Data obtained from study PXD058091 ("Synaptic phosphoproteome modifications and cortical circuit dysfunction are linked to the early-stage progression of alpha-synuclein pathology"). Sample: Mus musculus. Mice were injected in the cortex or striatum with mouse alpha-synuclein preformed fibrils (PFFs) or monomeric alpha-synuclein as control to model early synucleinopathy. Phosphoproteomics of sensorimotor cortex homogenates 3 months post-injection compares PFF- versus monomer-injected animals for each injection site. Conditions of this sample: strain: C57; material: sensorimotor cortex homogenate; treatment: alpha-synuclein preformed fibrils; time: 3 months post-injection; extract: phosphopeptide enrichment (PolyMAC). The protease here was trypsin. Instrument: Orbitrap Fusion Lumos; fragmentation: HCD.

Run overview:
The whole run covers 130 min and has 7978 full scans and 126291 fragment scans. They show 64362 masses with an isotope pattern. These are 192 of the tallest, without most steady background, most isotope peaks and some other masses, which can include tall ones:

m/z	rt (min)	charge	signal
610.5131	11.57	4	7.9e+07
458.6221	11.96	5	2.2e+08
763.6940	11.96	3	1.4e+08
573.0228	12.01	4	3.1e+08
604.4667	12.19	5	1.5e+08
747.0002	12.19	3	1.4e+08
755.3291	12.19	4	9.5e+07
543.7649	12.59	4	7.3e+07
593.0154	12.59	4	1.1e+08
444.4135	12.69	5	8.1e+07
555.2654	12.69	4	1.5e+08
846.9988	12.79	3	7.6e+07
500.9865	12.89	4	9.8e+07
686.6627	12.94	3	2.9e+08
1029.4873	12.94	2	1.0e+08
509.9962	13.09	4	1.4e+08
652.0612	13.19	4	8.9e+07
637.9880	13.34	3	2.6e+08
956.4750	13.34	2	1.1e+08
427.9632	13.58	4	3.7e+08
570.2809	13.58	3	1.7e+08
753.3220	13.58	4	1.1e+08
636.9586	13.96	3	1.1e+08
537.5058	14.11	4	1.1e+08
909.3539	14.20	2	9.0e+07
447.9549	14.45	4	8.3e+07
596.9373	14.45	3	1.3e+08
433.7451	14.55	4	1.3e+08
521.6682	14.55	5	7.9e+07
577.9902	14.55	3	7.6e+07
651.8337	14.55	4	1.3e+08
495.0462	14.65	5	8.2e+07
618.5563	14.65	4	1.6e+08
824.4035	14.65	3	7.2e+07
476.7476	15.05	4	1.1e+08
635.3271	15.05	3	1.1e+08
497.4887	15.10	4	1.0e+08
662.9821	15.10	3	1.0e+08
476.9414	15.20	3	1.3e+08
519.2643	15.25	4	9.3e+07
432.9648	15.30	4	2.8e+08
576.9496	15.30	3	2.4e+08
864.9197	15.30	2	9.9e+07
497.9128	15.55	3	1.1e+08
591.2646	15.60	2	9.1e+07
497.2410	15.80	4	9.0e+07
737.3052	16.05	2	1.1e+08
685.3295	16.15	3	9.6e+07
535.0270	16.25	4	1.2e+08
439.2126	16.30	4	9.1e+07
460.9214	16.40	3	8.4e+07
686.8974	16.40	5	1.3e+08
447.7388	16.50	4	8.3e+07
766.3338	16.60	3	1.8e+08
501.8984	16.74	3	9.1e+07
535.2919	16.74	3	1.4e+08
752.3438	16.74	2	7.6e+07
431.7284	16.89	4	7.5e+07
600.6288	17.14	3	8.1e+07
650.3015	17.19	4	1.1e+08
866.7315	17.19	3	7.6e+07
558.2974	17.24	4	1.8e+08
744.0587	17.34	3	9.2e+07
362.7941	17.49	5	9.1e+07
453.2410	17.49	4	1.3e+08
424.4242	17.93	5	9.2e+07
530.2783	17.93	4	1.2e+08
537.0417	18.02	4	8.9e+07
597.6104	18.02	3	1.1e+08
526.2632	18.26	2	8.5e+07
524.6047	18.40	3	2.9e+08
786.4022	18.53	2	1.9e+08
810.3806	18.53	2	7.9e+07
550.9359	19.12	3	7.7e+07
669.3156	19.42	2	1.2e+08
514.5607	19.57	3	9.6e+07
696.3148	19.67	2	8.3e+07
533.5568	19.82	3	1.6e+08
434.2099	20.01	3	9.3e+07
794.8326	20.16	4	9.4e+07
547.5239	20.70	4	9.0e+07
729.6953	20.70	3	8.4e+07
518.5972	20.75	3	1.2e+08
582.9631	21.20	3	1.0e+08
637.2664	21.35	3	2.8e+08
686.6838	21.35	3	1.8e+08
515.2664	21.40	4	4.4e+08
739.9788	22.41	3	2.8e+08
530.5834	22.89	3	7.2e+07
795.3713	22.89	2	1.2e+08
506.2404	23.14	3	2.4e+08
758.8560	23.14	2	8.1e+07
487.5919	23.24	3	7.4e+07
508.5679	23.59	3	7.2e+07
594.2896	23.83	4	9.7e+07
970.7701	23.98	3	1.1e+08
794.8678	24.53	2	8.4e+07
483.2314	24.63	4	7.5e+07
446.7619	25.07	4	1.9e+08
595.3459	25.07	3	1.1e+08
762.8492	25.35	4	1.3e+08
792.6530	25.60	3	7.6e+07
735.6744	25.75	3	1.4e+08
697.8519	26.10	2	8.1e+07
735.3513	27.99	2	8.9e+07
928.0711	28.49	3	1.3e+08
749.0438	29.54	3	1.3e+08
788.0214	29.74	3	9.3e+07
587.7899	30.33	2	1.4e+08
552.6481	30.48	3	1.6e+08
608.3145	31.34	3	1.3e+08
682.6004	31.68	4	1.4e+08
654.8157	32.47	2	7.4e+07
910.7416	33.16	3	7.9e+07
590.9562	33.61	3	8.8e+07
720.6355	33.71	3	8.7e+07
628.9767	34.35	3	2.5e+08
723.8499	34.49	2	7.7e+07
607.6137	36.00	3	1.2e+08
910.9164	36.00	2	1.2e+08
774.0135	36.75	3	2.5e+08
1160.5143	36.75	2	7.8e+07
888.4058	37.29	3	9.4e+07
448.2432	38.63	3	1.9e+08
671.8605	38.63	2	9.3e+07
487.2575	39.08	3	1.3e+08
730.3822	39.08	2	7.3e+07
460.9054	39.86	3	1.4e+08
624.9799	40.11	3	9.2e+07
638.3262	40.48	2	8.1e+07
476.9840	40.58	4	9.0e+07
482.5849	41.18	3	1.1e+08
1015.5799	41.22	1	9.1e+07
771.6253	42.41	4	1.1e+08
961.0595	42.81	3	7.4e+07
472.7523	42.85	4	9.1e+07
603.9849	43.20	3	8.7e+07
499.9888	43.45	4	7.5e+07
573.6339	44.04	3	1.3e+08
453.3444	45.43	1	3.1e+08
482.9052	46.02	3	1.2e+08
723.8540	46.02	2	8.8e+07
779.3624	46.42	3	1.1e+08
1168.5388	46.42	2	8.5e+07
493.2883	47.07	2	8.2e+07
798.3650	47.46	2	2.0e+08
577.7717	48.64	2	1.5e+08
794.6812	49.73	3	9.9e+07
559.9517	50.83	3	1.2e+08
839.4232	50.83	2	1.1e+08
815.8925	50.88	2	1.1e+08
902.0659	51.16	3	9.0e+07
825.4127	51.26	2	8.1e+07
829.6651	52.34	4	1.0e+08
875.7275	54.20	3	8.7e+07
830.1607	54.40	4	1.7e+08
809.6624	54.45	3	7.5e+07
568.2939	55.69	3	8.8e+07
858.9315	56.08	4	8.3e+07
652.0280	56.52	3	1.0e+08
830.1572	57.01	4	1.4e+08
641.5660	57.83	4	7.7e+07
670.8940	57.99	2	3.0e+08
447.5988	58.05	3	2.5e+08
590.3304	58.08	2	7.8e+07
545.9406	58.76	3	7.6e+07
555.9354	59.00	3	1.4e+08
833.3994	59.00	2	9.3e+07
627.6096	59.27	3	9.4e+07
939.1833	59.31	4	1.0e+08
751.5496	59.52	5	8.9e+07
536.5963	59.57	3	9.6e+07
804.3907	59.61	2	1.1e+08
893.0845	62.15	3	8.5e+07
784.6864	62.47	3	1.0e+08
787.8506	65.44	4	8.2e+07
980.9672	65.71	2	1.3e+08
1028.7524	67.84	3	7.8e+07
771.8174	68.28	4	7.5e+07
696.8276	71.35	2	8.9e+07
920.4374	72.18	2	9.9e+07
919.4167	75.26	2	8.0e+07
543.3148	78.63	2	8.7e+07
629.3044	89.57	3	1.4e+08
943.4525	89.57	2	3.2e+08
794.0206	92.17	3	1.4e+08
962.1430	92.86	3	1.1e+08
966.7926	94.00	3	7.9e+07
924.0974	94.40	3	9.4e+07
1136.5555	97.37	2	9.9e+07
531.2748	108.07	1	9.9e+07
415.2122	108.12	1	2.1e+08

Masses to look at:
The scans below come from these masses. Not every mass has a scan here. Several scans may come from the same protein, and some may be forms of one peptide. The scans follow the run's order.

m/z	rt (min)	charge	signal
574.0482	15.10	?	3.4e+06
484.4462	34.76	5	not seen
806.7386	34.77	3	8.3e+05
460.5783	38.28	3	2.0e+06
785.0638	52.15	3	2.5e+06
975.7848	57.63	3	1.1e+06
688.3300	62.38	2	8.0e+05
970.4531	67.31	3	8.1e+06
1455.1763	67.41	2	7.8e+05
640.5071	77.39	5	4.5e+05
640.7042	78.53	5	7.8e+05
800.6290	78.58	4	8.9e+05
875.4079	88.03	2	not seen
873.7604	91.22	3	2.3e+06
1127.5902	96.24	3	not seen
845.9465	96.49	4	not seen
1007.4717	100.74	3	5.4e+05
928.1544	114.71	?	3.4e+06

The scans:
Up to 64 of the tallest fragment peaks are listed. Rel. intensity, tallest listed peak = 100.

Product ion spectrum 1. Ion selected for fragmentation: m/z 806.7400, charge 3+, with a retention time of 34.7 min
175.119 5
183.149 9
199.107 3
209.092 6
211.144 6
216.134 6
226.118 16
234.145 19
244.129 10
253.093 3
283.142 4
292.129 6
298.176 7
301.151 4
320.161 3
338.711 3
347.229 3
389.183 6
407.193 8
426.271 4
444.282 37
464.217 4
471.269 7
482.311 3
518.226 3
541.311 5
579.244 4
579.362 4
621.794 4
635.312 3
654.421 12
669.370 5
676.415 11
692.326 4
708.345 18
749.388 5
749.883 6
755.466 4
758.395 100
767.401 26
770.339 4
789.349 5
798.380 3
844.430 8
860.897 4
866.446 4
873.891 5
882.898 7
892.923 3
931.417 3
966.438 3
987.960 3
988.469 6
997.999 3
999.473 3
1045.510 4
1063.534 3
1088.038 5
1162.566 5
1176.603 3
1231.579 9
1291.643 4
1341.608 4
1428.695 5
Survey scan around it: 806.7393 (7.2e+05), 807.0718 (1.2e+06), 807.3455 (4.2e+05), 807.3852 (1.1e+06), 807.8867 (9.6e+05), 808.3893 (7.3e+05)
Assignments: y2 = 234.145 | y3 = 347.229 | y4 = 444.282 | y6 = 654.421 | y7 = 755.466 | y10 = 1176.603 | y11 = 1291.643 | y12 = 1428.695 | y18++ = 1088.038 | b2 = 244.129 | b3 = 407.193 | b10++ = 621.794 | b14++ = 882.898 | b15++ = 931.417 | b16++ = 987.960 | y4-H2O = 426.271 | y17-NH3++ = 997.999 | b2-H2O = 226.118 | b3-H2O = 389.183 | b4-NH3 = 518.226 | b14-H2O++ = 873.891 | a2 = 216.134 | int. PLS = 298.176 | b16++ isotope = 988.469
Peptide matches: {"DKYQVNNKHDEEYTPLPLSK": 0.99}
Source protein: Phospholipase A and acyltransferase 3 (Plaat3, Q8R3U1)

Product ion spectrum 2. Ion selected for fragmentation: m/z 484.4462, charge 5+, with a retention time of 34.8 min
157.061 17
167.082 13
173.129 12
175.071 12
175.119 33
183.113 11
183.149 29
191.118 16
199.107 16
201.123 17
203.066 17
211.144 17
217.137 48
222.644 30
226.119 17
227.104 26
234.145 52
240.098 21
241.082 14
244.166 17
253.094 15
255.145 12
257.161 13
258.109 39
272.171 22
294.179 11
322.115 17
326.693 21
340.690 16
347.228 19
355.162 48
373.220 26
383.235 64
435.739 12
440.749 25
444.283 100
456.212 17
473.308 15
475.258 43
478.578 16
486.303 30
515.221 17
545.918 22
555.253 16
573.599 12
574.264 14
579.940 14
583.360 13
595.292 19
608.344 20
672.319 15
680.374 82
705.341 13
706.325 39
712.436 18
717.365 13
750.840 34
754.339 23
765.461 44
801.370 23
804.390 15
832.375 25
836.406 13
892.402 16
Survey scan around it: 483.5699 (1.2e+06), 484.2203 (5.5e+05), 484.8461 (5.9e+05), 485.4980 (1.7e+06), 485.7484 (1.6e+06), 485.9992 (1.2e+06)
Same neutral mass as scan 1, at another charge and at about the same time. Shared peaks include that scan's y2, y3 and y4.
Assignments: y2 = 234.145 | y3 = 347.228 | y4 = 444.283 | y4++ = 222.644 | b12++ = 750.840 | b13++ = 832.375 | b13+++ = 555.253 | b2-H2O = 226.119 | b2-NH3 = 227.104 | int. YTPL = 475.258
Peptide matches: {"DKYQVNNKHDEEYTPLPLSK": 0.90}
Source protein: Phospholipase A and acyltransferase 3 (Plaat3, Q8R3U1)

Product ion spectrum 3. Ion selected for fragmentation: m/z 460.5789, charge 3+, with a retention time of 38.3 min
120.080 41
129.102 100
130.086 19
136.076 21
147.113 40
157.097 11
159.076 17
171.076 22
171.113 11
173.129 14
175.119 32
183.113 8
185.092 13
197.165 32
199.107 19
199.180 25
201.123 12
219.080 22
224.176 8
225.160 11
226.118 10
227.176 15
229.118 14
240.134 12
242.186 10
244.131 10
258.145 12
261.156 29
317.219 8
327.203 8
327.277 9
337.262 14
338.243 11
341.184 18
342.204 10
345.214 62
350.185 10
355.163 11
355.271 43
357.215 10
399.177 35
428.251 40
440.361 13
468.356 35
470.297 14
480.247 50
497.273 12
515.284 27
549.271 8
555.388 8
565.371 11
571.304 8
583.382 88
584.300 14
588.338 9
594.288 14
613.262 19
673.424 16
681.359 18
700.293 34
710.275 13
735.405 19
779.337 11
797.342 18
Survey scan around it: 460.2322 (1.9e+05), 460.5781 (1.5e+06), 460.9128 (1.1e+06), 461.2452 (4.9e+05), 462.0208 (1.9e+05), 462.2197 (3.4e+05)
Assignments: y1 = 147.113 | y3 = 345.214 | y5 = 613.262 | y6 = 700.293 | y7 = 797.342 | y7++ = 399.177 | b2 = 242.186 | b3 = 355.271 | b4 = 468.356 | b5 = 583.382 | y1-H2O = 129.102 | y1-NH3 = 130.086 | y3-H2O = 327.203 | y4-H3PO4 = 428.251 | y5-H3PO4 = 515.284 | y5-H3PO4++ = 258.145 | y7-H2O = 779.337 | y7-H3PO4++ = 350.185 | b2-H2O = 224.176 | b2-NH3 = 225.160 | b3-H2O = 337.262 | b3-NH3 = 338.243 | b5-H2O = 565.371 | a3 = 327.277 | a4 = 440.361 | a5 = 555.388 | int. PS-CO = 157.097 | int. PT-CO = 171.113 | int. PS = 185.092 | int. PT = 199.107 | int. LL-CO = 199.180 | int. LD-CO = 201.123 | int. LL = 227.176 | int. LD = 229.118 | int. LLD = 342.204
Peptide matches: {"KLLLDPSST(ph)PTK": 0.95}
Source protein: Ragulator complex protein LAMTOR1 (Lamtor1, Q9CQ22)

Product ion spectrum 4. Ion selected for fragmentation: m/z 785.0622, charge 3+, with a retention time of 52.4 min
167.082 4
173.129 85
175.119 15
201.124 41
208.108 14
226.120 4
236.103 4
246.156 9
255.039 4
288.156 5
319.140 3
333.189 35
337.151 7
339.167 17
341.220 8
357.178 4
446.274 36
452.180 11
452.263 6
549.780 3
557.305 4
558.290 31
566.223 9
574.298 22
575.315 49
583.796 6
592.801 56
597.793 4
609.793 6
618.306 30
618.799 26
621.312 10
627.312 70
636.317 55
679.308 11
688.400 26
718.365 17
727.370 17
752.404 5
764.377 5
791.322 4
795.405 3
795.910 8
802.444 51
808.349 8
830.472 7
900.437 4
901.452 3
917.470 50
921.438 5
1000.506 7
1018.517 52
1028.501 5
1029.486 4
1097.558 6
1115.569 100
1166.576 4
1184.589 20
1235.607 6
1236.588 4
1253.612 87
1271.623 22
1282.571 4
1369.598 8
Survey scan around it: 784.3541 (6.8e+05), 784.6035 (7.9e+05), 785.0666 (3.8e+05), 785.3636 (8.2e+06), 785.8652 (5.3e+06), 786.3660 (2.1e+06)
Assignments: y1 = 175.119 | y9 = 1097.558 | y10 = 1184.589 | y10++ = 592.801 | y11 = 1271.623 | y11++ = 636.317 | y19+++ = 718.365 | b2 = 201.124 | y10-H2O = 1166.576 | y10-H2O++ = 583.796 | y11-H2O = 1253.612 | y11-H2O++ = 627.312 | a2 = 173.129 | int. LSS = 288.156
Peptide matches: {"SLLQGDFHALSSSPDLFSYIR": 0.90}
Source protein: a variant or close relative of Amino acid transporter heavy chain SLC3A2 (Slc3a2, P10852)

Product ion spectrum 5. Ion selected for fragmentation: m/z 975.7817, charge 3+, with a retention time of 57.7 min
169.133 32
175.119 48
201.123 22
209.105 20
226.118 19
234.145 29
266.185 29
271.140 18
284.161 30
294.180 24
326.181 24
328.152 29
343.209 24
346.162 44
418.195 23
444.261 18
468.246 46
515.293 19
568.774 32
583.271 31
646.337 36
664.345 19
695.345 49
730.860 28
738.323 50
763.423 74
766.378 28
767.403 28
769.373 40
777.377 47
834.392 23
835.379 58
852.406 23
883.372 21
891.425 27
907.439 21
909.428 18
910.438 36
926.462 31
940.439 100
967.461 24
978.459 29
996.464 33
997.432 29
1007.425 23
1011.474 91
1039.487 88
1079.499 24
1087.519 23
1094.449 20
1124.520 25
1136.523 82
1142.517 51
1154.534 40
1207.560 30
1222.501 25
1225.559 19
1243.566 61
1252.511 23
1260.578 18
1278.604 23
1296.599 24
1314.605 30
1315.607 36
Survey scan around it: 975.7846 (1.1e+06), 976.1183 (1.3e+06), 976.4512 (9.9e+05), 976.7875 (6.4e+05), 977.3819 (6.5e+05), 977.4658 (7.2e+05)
Assignments: y2 = 234.145 | y4 = 468.246 | y5 = 583.271 | y9 = 1007.425 | y10 = 1094.449 | y12 = 1252.511 | b6 = 664.345 | b7 = 763.423 | b8 = 910.438 | b9 = 1039.487 | b10 = 1136.523 | b10++ = 568.774 | b13++ = 695.345 | b14++ = 730.860 | b15++ = 766.378 | y8-H3PO4 = 852.406 | y9-H3PO4 = 909.428 | y10-H3PO4 = 996.464 | y12-H3PO4 = 1154.534 | y13-H3PO4 = 1225.559 | y14-H3PO4 = 1296.599 | b3-H2O = 284.161 | b6-H2O = 646.337 | b19-H2O++ = 907.439 | int. GAAA = 271.140 | int. PPV = 294.180 | int. PQHVM(ox)E = 738.323
Peptide matches: {"TSLPQHVM(ox)EPPVGAAAAGTSGS(ph)SLDSFSK": 0.50, "TSLPQHVM(ox)EPPVGAAAAGTSGSS(ph)LDSFSK": 0.45}
Source protein: Proline-rich transmembrane protein 3 (Prrt3, Q6PE13)

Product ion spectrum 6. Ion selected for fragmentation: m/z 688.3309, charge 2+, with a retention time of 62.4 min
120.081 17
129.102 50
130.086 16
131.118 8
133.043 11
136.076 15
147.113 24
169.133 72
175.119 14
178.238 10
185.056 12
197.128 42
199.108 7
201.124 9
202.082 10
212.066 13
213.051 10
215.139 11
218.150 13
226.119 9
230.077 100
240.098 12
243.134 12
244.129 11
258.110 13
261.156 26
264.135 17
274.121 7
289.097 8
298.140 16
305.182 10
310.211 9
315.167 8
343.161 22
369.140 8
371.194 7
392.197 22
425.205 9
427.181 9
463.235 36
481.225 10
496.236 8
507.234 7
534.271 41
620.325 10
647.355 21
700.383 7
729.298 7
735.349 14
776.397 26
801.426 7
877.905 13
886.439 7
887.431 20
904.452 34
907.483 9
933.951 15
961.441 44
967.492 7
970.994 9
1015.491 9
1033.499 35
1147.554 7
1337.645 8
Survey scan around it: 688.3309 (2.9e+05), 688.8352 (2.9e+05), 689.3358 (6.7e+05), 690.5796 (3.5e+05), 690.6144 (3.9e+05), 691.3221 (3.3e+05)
Assignments: y1 = 147.113 | y2 = 261.156 | y3 = 392.197 | y4 = 463.235 | y5 = 534.271 | y6 = 647.355 | y7 = 776.397 | y8 = 904.452 | y9 = 1033.499 | b2 = 230.077 | b3 = 343.161 | b6 = 729.298 | y1-H2O = 129.102 | y1-NH3 = 130.086 | y2-NH3 = 244.129 | y8-H2O = 886.439 | y8-NH3 = 887.431 | y9-H2O = 1015.491 | b2-H2O = 212.066 | b2-NH3 = 213.051 | a2 = 202.082 | a3 = 315.167 | int. LE-CO = 215.139 | int. EQ-H2O = 240.098 | int. LE = 243.134 | int. EQ = 258.110 | int. AAM = 274.121 | int. LEQ = 371.194
Peptide matches: {"DNLEQEIAAMNK": 0.99}
Source protein: Mitofusin-2 (Mfn2, Q80U63)

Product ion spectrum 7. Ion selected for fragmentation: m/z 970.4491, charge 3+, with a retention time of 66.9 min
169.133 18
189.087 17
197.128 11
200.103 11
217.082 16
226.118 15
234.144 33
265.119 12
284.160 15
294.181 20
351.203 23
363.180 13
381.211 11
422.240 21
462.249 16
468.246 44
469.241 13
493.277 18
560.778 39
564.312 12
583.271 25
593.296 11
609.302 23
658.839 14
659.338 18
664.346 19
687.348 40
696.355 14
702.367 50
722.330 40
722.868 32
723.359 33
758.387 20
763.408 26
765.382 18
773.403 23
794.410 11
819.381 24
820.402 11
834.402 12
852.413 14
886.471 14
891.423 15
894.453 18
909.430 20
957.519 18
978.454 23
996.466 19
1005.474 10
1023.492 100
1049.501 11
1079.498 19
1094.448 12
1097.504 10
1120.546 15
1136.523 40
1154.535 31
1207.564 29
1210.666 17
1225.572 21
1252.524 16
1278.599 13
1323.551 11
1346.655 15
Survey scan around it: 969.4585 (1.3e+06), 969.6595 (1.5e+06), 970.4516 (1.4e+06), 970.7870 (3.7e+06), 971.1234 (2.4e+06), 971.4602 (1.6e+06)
Assignments: y2 = 234.144 | y3 = 381.211 | y4 = 468.246 | y5 = 583.271 | y6 = 696.355 | y10 = 1094.448 | y12 = 1252.524 | y13 = 1323.551 | b2 = 189.087 | b6 = 664.346 | b7 = 763.408 | b8 = 894.453 | b9 = 1023.492 | b10 = 1120.546 | b10++ = 560.778 | b11++ = 609.302 | b12++ = 658.839 | b13++ = 687.348 | b14++ = 722.868 | b15++ = 758.387 | y7-H3PO4 = 765.382 | y8-H3PO4 = 852.413 | y9-H3PO4 = 909.430 | y10-H3PO4 = 996.466 | y11-H3PO4 = 1097.504 | y12-H3PO4 = 1154.535 | y13-H3PO4 = 1225.572 | b3-H2O = 284.160 | b9-H2O = 1005.474 | int. PV-CO = 169.133 | int. PV = 197.128 | int. GAA = 200.103 | int. PQ = 226.118 | int. PPV = 294.181 | int. PPVG = 351.203 | int. PQH = 363.180 | int. PPVGA = 422.240 | int. PQHV = 462.249 | int. PPVGAA = 493.277 | int. PQHVME = 722.330 | b12++ isotope = 659.338
Peptide matches: {"TSLPQHVMEPPVGAAAAGTSGSS(ph)LDSFSK": 0.80, "TSLPQHVMEPPVGAAAAGTSGS(ph)SLDSFSK": 0.20}
Source protein: Proline-rich transmembrane protein 3 (Prrt3, Q6PE13)

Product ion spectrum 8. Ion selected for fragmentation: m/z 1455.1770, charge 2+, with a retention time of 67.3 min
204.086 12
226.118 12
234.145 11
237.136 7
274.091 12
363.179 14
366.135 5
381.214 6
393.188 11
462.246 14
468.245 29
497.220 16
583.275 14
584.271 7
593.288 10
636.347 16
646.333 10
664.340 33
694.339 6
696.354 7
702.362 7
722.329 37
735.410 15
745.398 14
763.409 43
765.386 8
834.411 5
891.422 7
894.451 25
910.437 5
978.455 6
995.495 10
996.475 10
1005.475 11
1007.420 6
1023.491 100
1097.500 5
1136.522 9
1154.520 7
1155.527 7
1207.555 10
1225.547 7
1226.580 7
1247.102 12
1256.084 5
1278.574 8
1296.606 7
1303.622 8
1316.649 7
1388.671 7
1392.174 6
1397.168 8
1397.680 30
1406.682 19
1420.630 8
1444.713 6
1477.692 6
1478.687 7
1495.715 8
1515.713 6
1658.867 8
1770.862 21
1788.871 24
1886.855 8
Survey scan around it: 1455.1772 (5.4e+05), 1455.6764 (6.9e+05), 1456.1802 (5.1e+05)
Assignments: y2 = 234.145 | y3 = 381.214 | y4 = 468.245 | y5 = 583.275 | y6 = 696.354 | y9 = 1007.420 | y20 = 1886.855 | b6 = 664.340 | b7 = 763.409 | b8 = 894.451 | b9 = 1023.491 | b14 = 1444.713 | y7-H3PO4 = 765.386 | y10-H3PO4 = 996.475 | y11-H3PO4 = 1097.500 | y12-H3PO4 = 1154.520 | y14-H3PO4 = 1296.606 | y17-H3PO4 = 1495.715 | y20-H3PO4 = 1788.871 | b6-H2O = 646.333 | b7-H2O = 745.398 | b9-H2O = 1005.475 | b24-NH3++ = 1155.527 | a6 = 636.347 | a7 = 735.410 | a9 = 995.495 | int. PQ = 226.118 | int. HV = 237.136 | int. PQH = 363.179 | int. PQHV = 462.246 | int. HVME = 497.220 | int. PQHVM = 593.288 | int. PQHVME = 722.329
Peptide matches: {"TSLPQHVMEPPVGAAAAGTSGSS(ph)LDSFSK": 0.65, "TSLPQHVMEPPVGAAAAGTSGS(ph)SLDSFSK": 0.20, "TSLPQHVMEPPVGAAAAGTS(ph)GSSLDSFSK": 0.10}
Source protein: Proline-rich transmembrane protein 3 (Prrt3, Q6PE13)

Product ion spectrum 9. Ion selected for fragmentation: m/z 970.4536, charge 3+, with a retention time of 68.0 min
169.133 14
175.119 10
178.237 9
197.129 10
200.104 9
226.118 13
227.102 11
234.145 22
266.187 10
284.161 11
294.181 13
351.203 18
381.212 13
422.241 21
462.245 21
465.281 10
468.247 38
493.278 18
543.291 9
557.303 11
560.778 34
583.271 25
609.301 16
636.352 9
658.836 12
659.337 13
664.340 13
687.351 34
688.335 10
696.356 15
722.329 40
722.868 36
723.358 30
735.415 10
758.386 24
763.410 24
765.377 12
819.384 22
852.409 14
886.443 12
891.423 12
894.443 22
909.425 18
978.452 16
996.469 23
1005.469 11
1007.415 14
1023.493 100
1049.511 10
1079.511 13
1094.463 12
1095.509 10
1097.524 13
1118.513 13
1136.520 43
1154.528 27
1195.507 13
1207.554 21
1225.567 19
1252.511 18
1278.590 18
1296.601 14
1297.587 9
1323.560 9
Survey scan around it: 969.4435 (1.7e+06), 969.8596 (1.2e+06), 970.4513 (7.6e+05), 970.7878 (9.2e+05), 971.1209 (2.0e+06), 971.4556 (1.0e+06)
Assignments: y2 = 234.145 | y3 = 381.212 | y4 = 468.247 | y5 = 583.271 | y6 = 696.356 | y9 = 1007.415 | y12 = 1252.511 | y13 = 1323.560 | b6 = 664.340 | b7 = 763.410 | b8 = 894.443 | b9 = 1023.493 | b10++ = 560.778 | b11++ = 609.301 | b12++ = 658.836 | b13++ = 687.351 | b14++ = 722.868 | b15++ = 758.386 | y7-H3PO4 = 765.377 | y8-H3PO4 = 852.409 | y9-H3PO4 = 909.425 | y10-H3PO4 = 996.469 | y11-H3PO4 = 1097.524 | y12-H3PO4 = 1154.528 | y13-H3PO4 = 1225.567 | y14-H3PO4 = 1296.601 | b3-H2O = 284.161 | b9-H2O = 1005.469 | a7 = 735.415 | int. PV-CO = 169.133 | int. PV = 197.129 | int. GAA = 200.104 | int. PQ = 226.118 | int. EP = 227.102 | int. PPV = 294.181 | int. PPVG = 351.203 | int. PPVGA = 422.241 | int. PQHV = 462.245 | int. PPVGAA = 493.278 | int. PQHVME = 722.329 | b12++ isotope = 659.337
Peptide matches: {"TSLPQHVMEPPVGAAAAGTSGSS(ph)LDSFSK": 0.85, "TSLPQHVMEPPVGAAAAGTSGS(ph)SLDSFSK": 0.10}
Source protein: Proline-rich transmembrane protein 3 (Prrt3, Q6PE13)

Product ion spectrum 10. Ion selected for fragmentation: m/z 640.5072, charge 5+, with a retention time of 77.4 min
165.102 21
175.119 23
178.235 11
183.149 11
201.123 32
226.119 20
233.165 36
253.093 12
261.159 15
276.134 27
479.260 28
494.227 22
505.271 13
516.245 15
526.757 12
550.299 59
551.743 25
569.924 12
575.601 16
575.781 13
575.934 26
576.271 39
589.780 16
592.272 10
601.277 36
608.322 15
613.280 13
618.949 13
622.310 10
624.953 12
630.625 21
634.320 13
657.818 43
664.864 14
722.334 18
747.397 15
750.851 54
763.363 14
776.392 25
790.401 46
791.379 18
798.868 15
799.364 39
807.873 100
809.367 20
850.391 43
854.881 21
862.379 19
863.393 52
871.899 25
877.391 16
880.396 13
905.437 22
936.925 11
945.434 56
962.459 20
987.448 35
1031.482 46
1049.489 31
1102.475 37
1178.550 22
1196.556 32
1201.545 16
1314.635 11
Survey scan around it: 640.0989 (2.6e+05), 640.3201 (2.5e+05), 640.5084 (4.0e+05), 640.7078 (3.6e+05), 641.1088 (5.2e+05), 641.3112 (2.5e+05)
Assignments: y1 = 175.119 | y4 = 505.271 | y5 = 634.320 | y6 = 763.363 | y7 = 850.391 | y8 = 987.448 | y8++ = 494.227 | y9 = 1102.475 | y9++ = 551.743 | y10 = 1201.545 | y10++ = 601.277 | y11 = 1314.635 | y11++ = 657.818 | y12++ = 722.334 | y13++ = 750.851 | y14++ = 807.873 | y15++ = 871.899 | y16++ = 945.434 | y16+++ = 630.625 | b4 = 479.260 | b5 = 550.299 | b7 = 776.392 | b8 = 905.437 | b9 = 962.459 | b10 = 1049.489 | b11 = 1196.556 | y10-H2O++ = 592.272 | y14-H2O++ = 798.868 | y14-NH3++ = 799.364 | y15-NH3++ = 863.393 | y16-NH3++ = 936.925 | b10-H2O = 1031.482 | b10-H2O++ = 516.245 | b11-H2O = 1178.550 | b11-H2O++ = 589.780 | a2 = 201.123 | int. FI-CO = 233.165 | int. DH = 253.093 | int. FI = 261.159 | int. FQ = 276.134
Peptide matches: {"DLLHAPEEGSFIFQNGEIVDHSEESKDR": 0.99}
Source protein: RAS guanyl-releasing protein 1 (Rasgrp1, Q9Z1S3)

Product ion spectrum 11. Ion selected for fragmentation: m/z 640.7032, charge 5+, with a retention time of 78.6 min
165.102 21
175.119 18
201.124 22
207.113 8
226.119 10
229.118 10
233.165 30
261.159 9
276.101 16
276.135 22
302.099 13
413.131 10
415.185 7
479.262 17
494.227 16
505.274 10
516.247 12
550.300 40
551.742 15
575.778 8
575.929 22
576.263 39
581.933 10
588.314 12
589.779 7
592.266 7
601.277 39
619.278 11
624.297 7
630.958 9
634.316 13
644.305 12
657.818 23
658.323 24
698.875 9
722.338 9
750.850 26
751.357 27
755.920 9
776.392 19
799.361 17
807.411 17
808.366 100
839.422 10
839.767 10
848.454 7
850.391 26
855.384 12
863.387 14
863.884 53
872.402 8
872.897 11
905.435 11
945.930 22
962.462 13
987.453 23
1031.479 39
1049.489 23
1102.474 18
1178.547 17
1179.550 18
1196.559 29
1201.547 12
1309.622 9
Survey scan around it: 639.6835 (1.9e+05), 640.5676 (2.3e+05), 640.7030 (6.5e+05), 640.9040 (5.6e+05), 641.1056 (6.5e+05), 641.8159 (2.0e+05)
Compared with scan 10, the neutral mass is about 0.98 Da heavier. Recurring here: that scan's y8++, y9, y9++, y10, y10++, y11++, y12++ and y13++. Shifted by that mass, divided by the ion's charge: scan 10's y14++ to 808.366, y15++ to 872.402, y16++ to 945.930, y16+++ to 630.958.
Assignments: y1 = 175.119 | y4 = 505.274 | y5 = 634.316 | y7 = 850.391 | y8 = 987.453 | y8++ = 494.227 | y9 = 1102.474 | y9++ = 551.742 | y10 = 1201.547 | y10++ = 601.277 | y11++ = 657.818 | y12++ = 722.338 | y13++ = 750.850 | y14++ = 808.366 | y15++ = 872.402 | y15+++ = 581.933 | y16++ = 945.930 | y16+++ = 630.958 | b2 = 229.118 | b4 = 479.262 | b5 = 550.300 | b7 = 776.392 | b8 = 905.435 | b9 = 962.462 | b10 = 1049.489 | b11 = 1196.559 | y10-H2O++ = 592.266 | y14-H2O++ = 799.361 | y15-H2O++ = 863.387 | y15-NH3++ = 863.884 | b10-H2O = 1031.479 | b10-H2O++ = 516.247 | b11-H2O = 1178.547 | b11-H2O++ = 589.779 | a2 = 201.124 | int. FI-CO = 233.165 | int. FI = 261.159 | int. FQ = 276.135 | int. N(deam)GE = 302.099 | int. N(deam)GEI = 415.185 | y11++ isotope = 658.323 | y13++ isotope = 751.357 | y15++ isotope = 872.897 | b11-H2O isotope = 1179.550
Peptide matches: {"DLLHAPEEGSFIFQN(deam)GEIVDHSEESKDR": 0.90}
Source protein: RAS guanyl-releasing protein 1 (Rasgrp1, Q9Z1S3)

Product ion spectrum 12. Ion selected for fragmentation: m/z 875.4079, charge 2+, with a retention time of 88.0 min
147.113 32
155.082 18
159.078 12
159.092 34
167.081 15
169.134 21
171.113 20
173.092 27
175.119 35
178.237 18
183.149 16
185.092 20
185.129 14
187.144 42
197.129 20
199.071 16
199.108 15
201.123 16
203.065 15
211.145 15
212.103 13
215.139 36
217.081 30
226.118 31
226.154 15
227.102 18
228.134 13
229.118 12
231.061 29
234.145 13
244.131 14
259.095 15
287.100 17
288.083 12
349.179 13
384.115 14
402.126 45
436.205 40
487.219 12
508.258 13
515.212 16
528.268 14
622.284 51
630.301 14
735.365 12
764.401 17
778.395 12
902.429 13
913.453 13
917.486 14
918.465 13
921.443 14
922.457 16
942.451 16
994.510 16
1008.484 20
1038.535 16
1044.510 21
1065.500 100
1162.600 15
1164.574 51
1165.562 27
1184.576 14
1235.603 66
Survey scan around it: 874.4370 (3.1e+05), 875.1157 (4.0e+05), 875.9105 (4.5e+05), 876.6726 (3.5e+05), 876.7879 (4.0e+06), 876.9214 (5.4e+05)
Assignments: y1 = 147.113 | y3 = 349.179 | y4 = 436.205 | y5 = 622.284 | y6 = 735.365 | y7 = 921.443 | y8 = 1008.484 | y9 = 1065.500 | y10 = 1164.574 | y11 = 1235.603 | b2 = 231.061 | b3 = 288.083 | b4 = 402.126 | b5 = 515.212 | y2-H2O = 244.131 | b4-H2O = 384.115 | a2 = 203.065 | int. AV = 171.113 | int. IA = 185.129 | int. NI = 228.134 | int. DGN = 287.100 | imm W = 159.092
Peptide matches: {"DDGNIAVGSWLWSSDK": 0.99}
Source protein: G-protein coupled receptor-associated sorting protein 1 (Gprasp1, Q5U4C1)

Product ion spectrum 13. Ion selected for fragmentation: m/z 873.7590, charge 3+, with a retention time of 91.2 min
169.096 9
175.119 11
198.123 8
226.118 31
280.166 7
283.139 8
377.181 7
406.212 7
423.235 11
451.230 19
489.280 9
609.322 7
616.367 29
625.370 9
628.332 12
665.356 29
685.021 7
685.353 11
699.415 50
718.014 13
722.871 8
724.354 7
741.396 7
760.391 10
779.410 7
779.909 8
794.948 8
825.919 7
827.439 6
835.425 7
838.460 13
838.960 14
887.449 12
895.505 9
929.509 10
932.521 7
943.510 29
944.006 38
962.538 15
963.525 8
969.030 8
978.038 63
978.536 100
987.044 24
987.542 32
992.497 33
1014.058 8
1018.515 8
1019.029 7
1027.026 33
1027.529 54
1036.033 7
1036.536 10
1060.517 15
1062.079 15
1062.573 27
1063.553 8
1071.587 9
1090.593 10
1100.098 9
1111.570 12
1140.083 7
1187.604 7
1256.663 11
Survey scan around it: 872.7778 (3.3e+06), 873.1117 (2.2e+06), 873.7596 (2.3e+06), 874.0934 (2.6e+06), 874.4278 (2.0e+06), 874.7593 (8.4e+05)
Assignments: y1 = 175.119 | y4 = 489.280 | y6 = 699.415 | y9 = 1060.517 | y11++ = 665.356 | y12++ = 722.871 | y13++ = 779.410 | y15++ = 887.449 | y18++ = 1036.033 | y9-H3PO4 = 962.538 | y11-H3PO4++ = 616.367 | y14-H3PO4++ = 794.948 | y15-H3PO4++ = 838.460 | y18-H3PO4++ = 987.044 | y18-H2O++ = 1027.026 | y18-NH3++ = 1027.529 | y20-NH3++ = 1111.570 | y21-NH3++ = 1140.083 | b3-H3PO4 = 226.118 | b4-H3PO4 = 283.139 | b6-H3PO4 = 451.230 | b10-H3PO4 = 835.425 | b16-H3PO4++ = 779.909 | int. PA = 169.096 | y15-H3PO4++ isotope = 838.960 | y18-H3PO4++ isotope = 987.542 | y18++ isotope = 1036.536
Peptide matches: {"GS(ph)VGPAPSLSELDLRPPS(ph)PINLSR": 0.98}
Source protein: Proline-rich transmembrane protein 3 (Prrt3, Q6PE13)

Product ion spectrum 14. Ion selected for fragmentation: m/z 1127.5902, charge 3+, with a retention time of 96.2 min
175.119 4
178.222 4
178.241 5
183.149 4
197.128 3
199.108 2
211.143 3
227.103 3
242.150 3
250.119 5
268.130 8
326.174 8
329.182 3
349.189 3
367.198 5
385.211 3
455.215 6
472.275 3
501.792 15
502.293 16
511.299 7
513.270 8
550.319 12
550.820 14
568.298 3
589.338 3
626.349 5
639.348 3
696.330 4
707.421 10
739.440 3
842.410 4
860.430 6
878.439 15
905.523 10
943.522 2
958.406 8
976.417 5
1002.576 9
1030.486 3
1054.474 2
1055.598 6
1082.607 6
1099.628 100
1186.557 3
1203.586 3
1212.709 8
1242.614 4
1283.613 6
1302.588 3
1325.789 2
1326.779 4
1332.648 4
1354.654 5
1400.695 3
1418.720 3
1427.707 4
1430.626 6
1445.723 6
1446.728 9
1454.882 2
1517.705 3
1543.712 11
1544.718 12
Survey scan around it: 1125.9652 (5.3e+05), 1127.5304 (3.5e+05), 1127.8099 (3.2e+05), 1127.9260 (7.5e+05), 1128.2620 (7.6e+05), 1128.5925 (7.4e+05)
Assignments: y1 = 175.119 | y5 = 511.299 | y7 = 707.421 | y9 = 905.523 | y10 = 1002.576 | y10++ = 501.792 | y11 = 1099.628 | y11++ = 550.319 | y12 = 1212.709 | y13 = 1325.789 | b7 = 696.330 | b9 = 976.417 | b11 = 1186.557 | b13 = 1430.626 | b14 = 1543.712 | y11-NH3 = 1082.607 | b9-H3PO4 = 878.439 | b9-H2O = 958.406 | b13-H3PO4 = 1332.648 | b14-H3PO4 = 1445.723 | int. LP-CO = 183.149 | int. PV = 197.128 | int. PT = 199.108 | int. LP = 211.143 | int. QL = 242.150 | int. PLD = 326.174 | int. TVQ = 329.182 | int. PSTV = 385.211 | int. PLDE = 455.215 | int. PSTVQ = 513.270 | int. PLDEL = 568.298 | int. PPPTPV = 589.338 | int. PSTVQL = 626.349 | y10++ isotope = 502.293 | y11++ isotope = 550.820 | b14-H3PO4 isotope = 1446.728 | b14 isotope = 1544.718
Peptide matches: {"HGLSSVDS(ph)LPLDELPSTVQLLPPPTPVPAPAR": 0.65, "HGLS(ph)SVDSLPLDELPSTVQLLPPPTPVPAPAR": 0.10, "HGLSS(ph)VDSLPLDELPSTVQLLPPPTPVPAPAR": 0.10}
Source protein: Proline-rich transmembrane protein 3 (Prrt3, Q6PE13)

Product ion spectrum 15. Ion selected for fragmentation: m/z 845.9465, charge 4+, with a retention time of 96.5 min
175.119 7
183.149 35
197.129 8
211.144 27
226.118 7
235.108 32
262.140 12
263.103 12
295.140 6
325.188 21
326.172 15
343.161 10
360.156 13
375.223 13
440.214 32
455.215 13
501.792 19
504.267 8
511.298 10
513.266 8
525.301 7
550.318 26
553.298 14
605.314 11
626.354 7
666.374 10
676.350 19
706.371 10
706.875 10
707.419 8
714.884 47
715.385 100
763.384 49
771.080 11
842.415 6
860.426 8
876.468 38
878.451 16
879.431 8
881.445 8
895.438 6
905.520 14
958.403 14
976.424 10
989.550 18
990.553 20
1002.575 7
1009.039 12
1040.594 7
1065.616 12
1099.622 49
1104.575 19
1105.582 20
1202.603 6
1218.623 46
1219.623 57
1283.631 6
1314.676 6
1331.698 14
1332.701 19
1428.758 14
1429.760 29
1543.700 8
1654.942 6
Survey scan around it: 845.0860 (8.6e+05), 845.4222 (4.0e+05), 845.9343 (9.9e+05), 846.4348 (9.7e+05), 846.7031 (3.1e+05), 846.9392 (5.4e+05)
Assignments: y1 = 175.119 | y5 = 511.298 | y7 = 707.419 | y9 = 905.520 | y10 = 1002.575 | y10++ = 501.792 | y11 = 1099.622 | y11++ = 550.318 | y20++ = 1040.594 | b9 = 976.424 | b14 = 1543.700 | b9-H2O = 958.403
Peptide matches: {"HGLS(ph)SVDSLPLDELPSTVQLLPPPTPVPAPAR": 0.45, "HGLSS(ph)VDSLPLDELPSTVQLLPPPTPVPAPAR": 0.40}
Source protein: Proline-rich transmembrane protein 3 (Prrt3, Q6PE13)

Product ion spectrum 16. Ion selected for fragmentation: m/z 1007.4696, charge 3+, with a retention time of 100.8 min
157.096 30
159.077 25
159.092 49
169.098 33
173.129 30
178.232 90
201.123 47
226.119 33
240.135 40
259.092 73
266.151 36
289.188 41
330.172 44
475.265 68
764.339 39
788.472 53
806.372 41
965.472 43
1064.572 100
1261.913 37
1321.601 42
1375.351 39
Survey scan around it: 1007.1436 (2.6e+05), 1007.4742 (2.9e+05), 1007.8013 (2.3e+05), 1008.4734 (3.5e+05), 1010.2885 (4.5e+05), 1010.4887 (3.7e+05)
Assignments: y3 = 289.188 | y4 = 475.265 | y7 = 788.472 | y9 = 1064.572 | b2 = 157.096 | y2-NH3 = 201.123 | imm W = 159.092
Peptide matches: {"VGAGS(ph)QTVETGSETEEEAIFESLIWAAK via the M+1 peak": 0.20, "VGAGSQT(ph)VETGSETEEEAIFESLIWAAK via the M+1 peak": 0.15, "VGAGSQTVETGS(ph)ETEEEAIFESLIWAAK via the M+1 peak": 0.10, "VGAGSQTVET(ph)GSETEEEAIFESLIWAAK via the M+1 peak": 0.10}
Source protein: G-protein coupled receptor-associated sorting protein 1 (Gprasp1, Q5U4C1), if the peptide is right

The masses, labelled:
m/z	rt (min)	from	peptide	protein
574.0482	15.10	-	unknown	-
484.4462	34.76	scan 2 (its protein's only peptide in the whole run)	DKYQVNNKHDEEYTPLPLSK	Plaat3 (rests on one peptide)
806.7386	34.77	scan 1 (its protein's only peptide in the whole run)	DKYQVNNKHDEEYTPLPLSK	Plaat3 (rests on one peptide)
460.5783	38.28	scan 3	KLLLDPSST(ph)PTK	Lamtor1
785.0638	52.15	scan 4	SLLQGDFHALSSSPDLFSYIR	a variant or close relative of Slc3a2
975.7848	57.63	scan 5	TSLPQHVM(ox)EPPVGAAAAGTSGS(ph)SLDSFSK (site uncertain)	Prrt3
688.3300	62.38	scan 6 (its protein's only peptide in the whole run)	DNLEQEIAAMNK	Mfn2 (rests on one peptide)
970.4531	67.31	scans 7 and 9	TSLPQHVMEPPVGAAAAGTSGSS(ph)LDSFSK (site uncertain)	Prrt3
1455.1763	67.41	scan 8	TSLPQHVMEPPVGAAAAGTSGSS(ph)LDSFSK (site uncertain)	Prrt3
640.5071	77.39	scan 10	DLLHAPEEGSFIFQNGEIVDHSEESKDR	Rasgrp1
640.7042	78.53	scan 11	DLLHAPEEGSFIFQN(deam)GEIVDHSEESKDR	Rasgrp1
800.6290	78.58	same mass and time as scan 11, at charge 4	DLLHAPEEGSFIFQN(deam)GEIVDHSEESKDR	Rasgrp1
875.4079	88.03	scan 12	DDGNIAVGSWLWSSDK	Gprasp1
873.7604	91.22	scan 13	GS(ph)VGPAPSLSELDLRPPS(ph)PINLSR	Prrt3
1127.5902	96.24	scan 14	HGLSSVDS(ph)LPLDELPSTVQLLPPPTPVPAPAR (site uncertain)	Prrt3
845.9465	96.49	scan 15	HGLS(ph)SVDSLPLDELPSTVQLLPPPTPVPAPAR (site uncertain)	Prrt3
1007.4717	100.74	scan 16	VGAGS(ph)QTVETGSETEEEAIFESLIWAAK via the M+1 peak (only a guess)	Gprasp1, if the peptide is right
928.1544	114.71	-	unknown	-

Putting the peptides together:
- Scans 5, 7, 8, 9, 13, 14 and 15: 3 peptides of Proline-rich transmembrane protein 3 (Prrt3, Q6PE13). These scans cover residues 782-805, 873-901 and 913-944 of its 971 residues.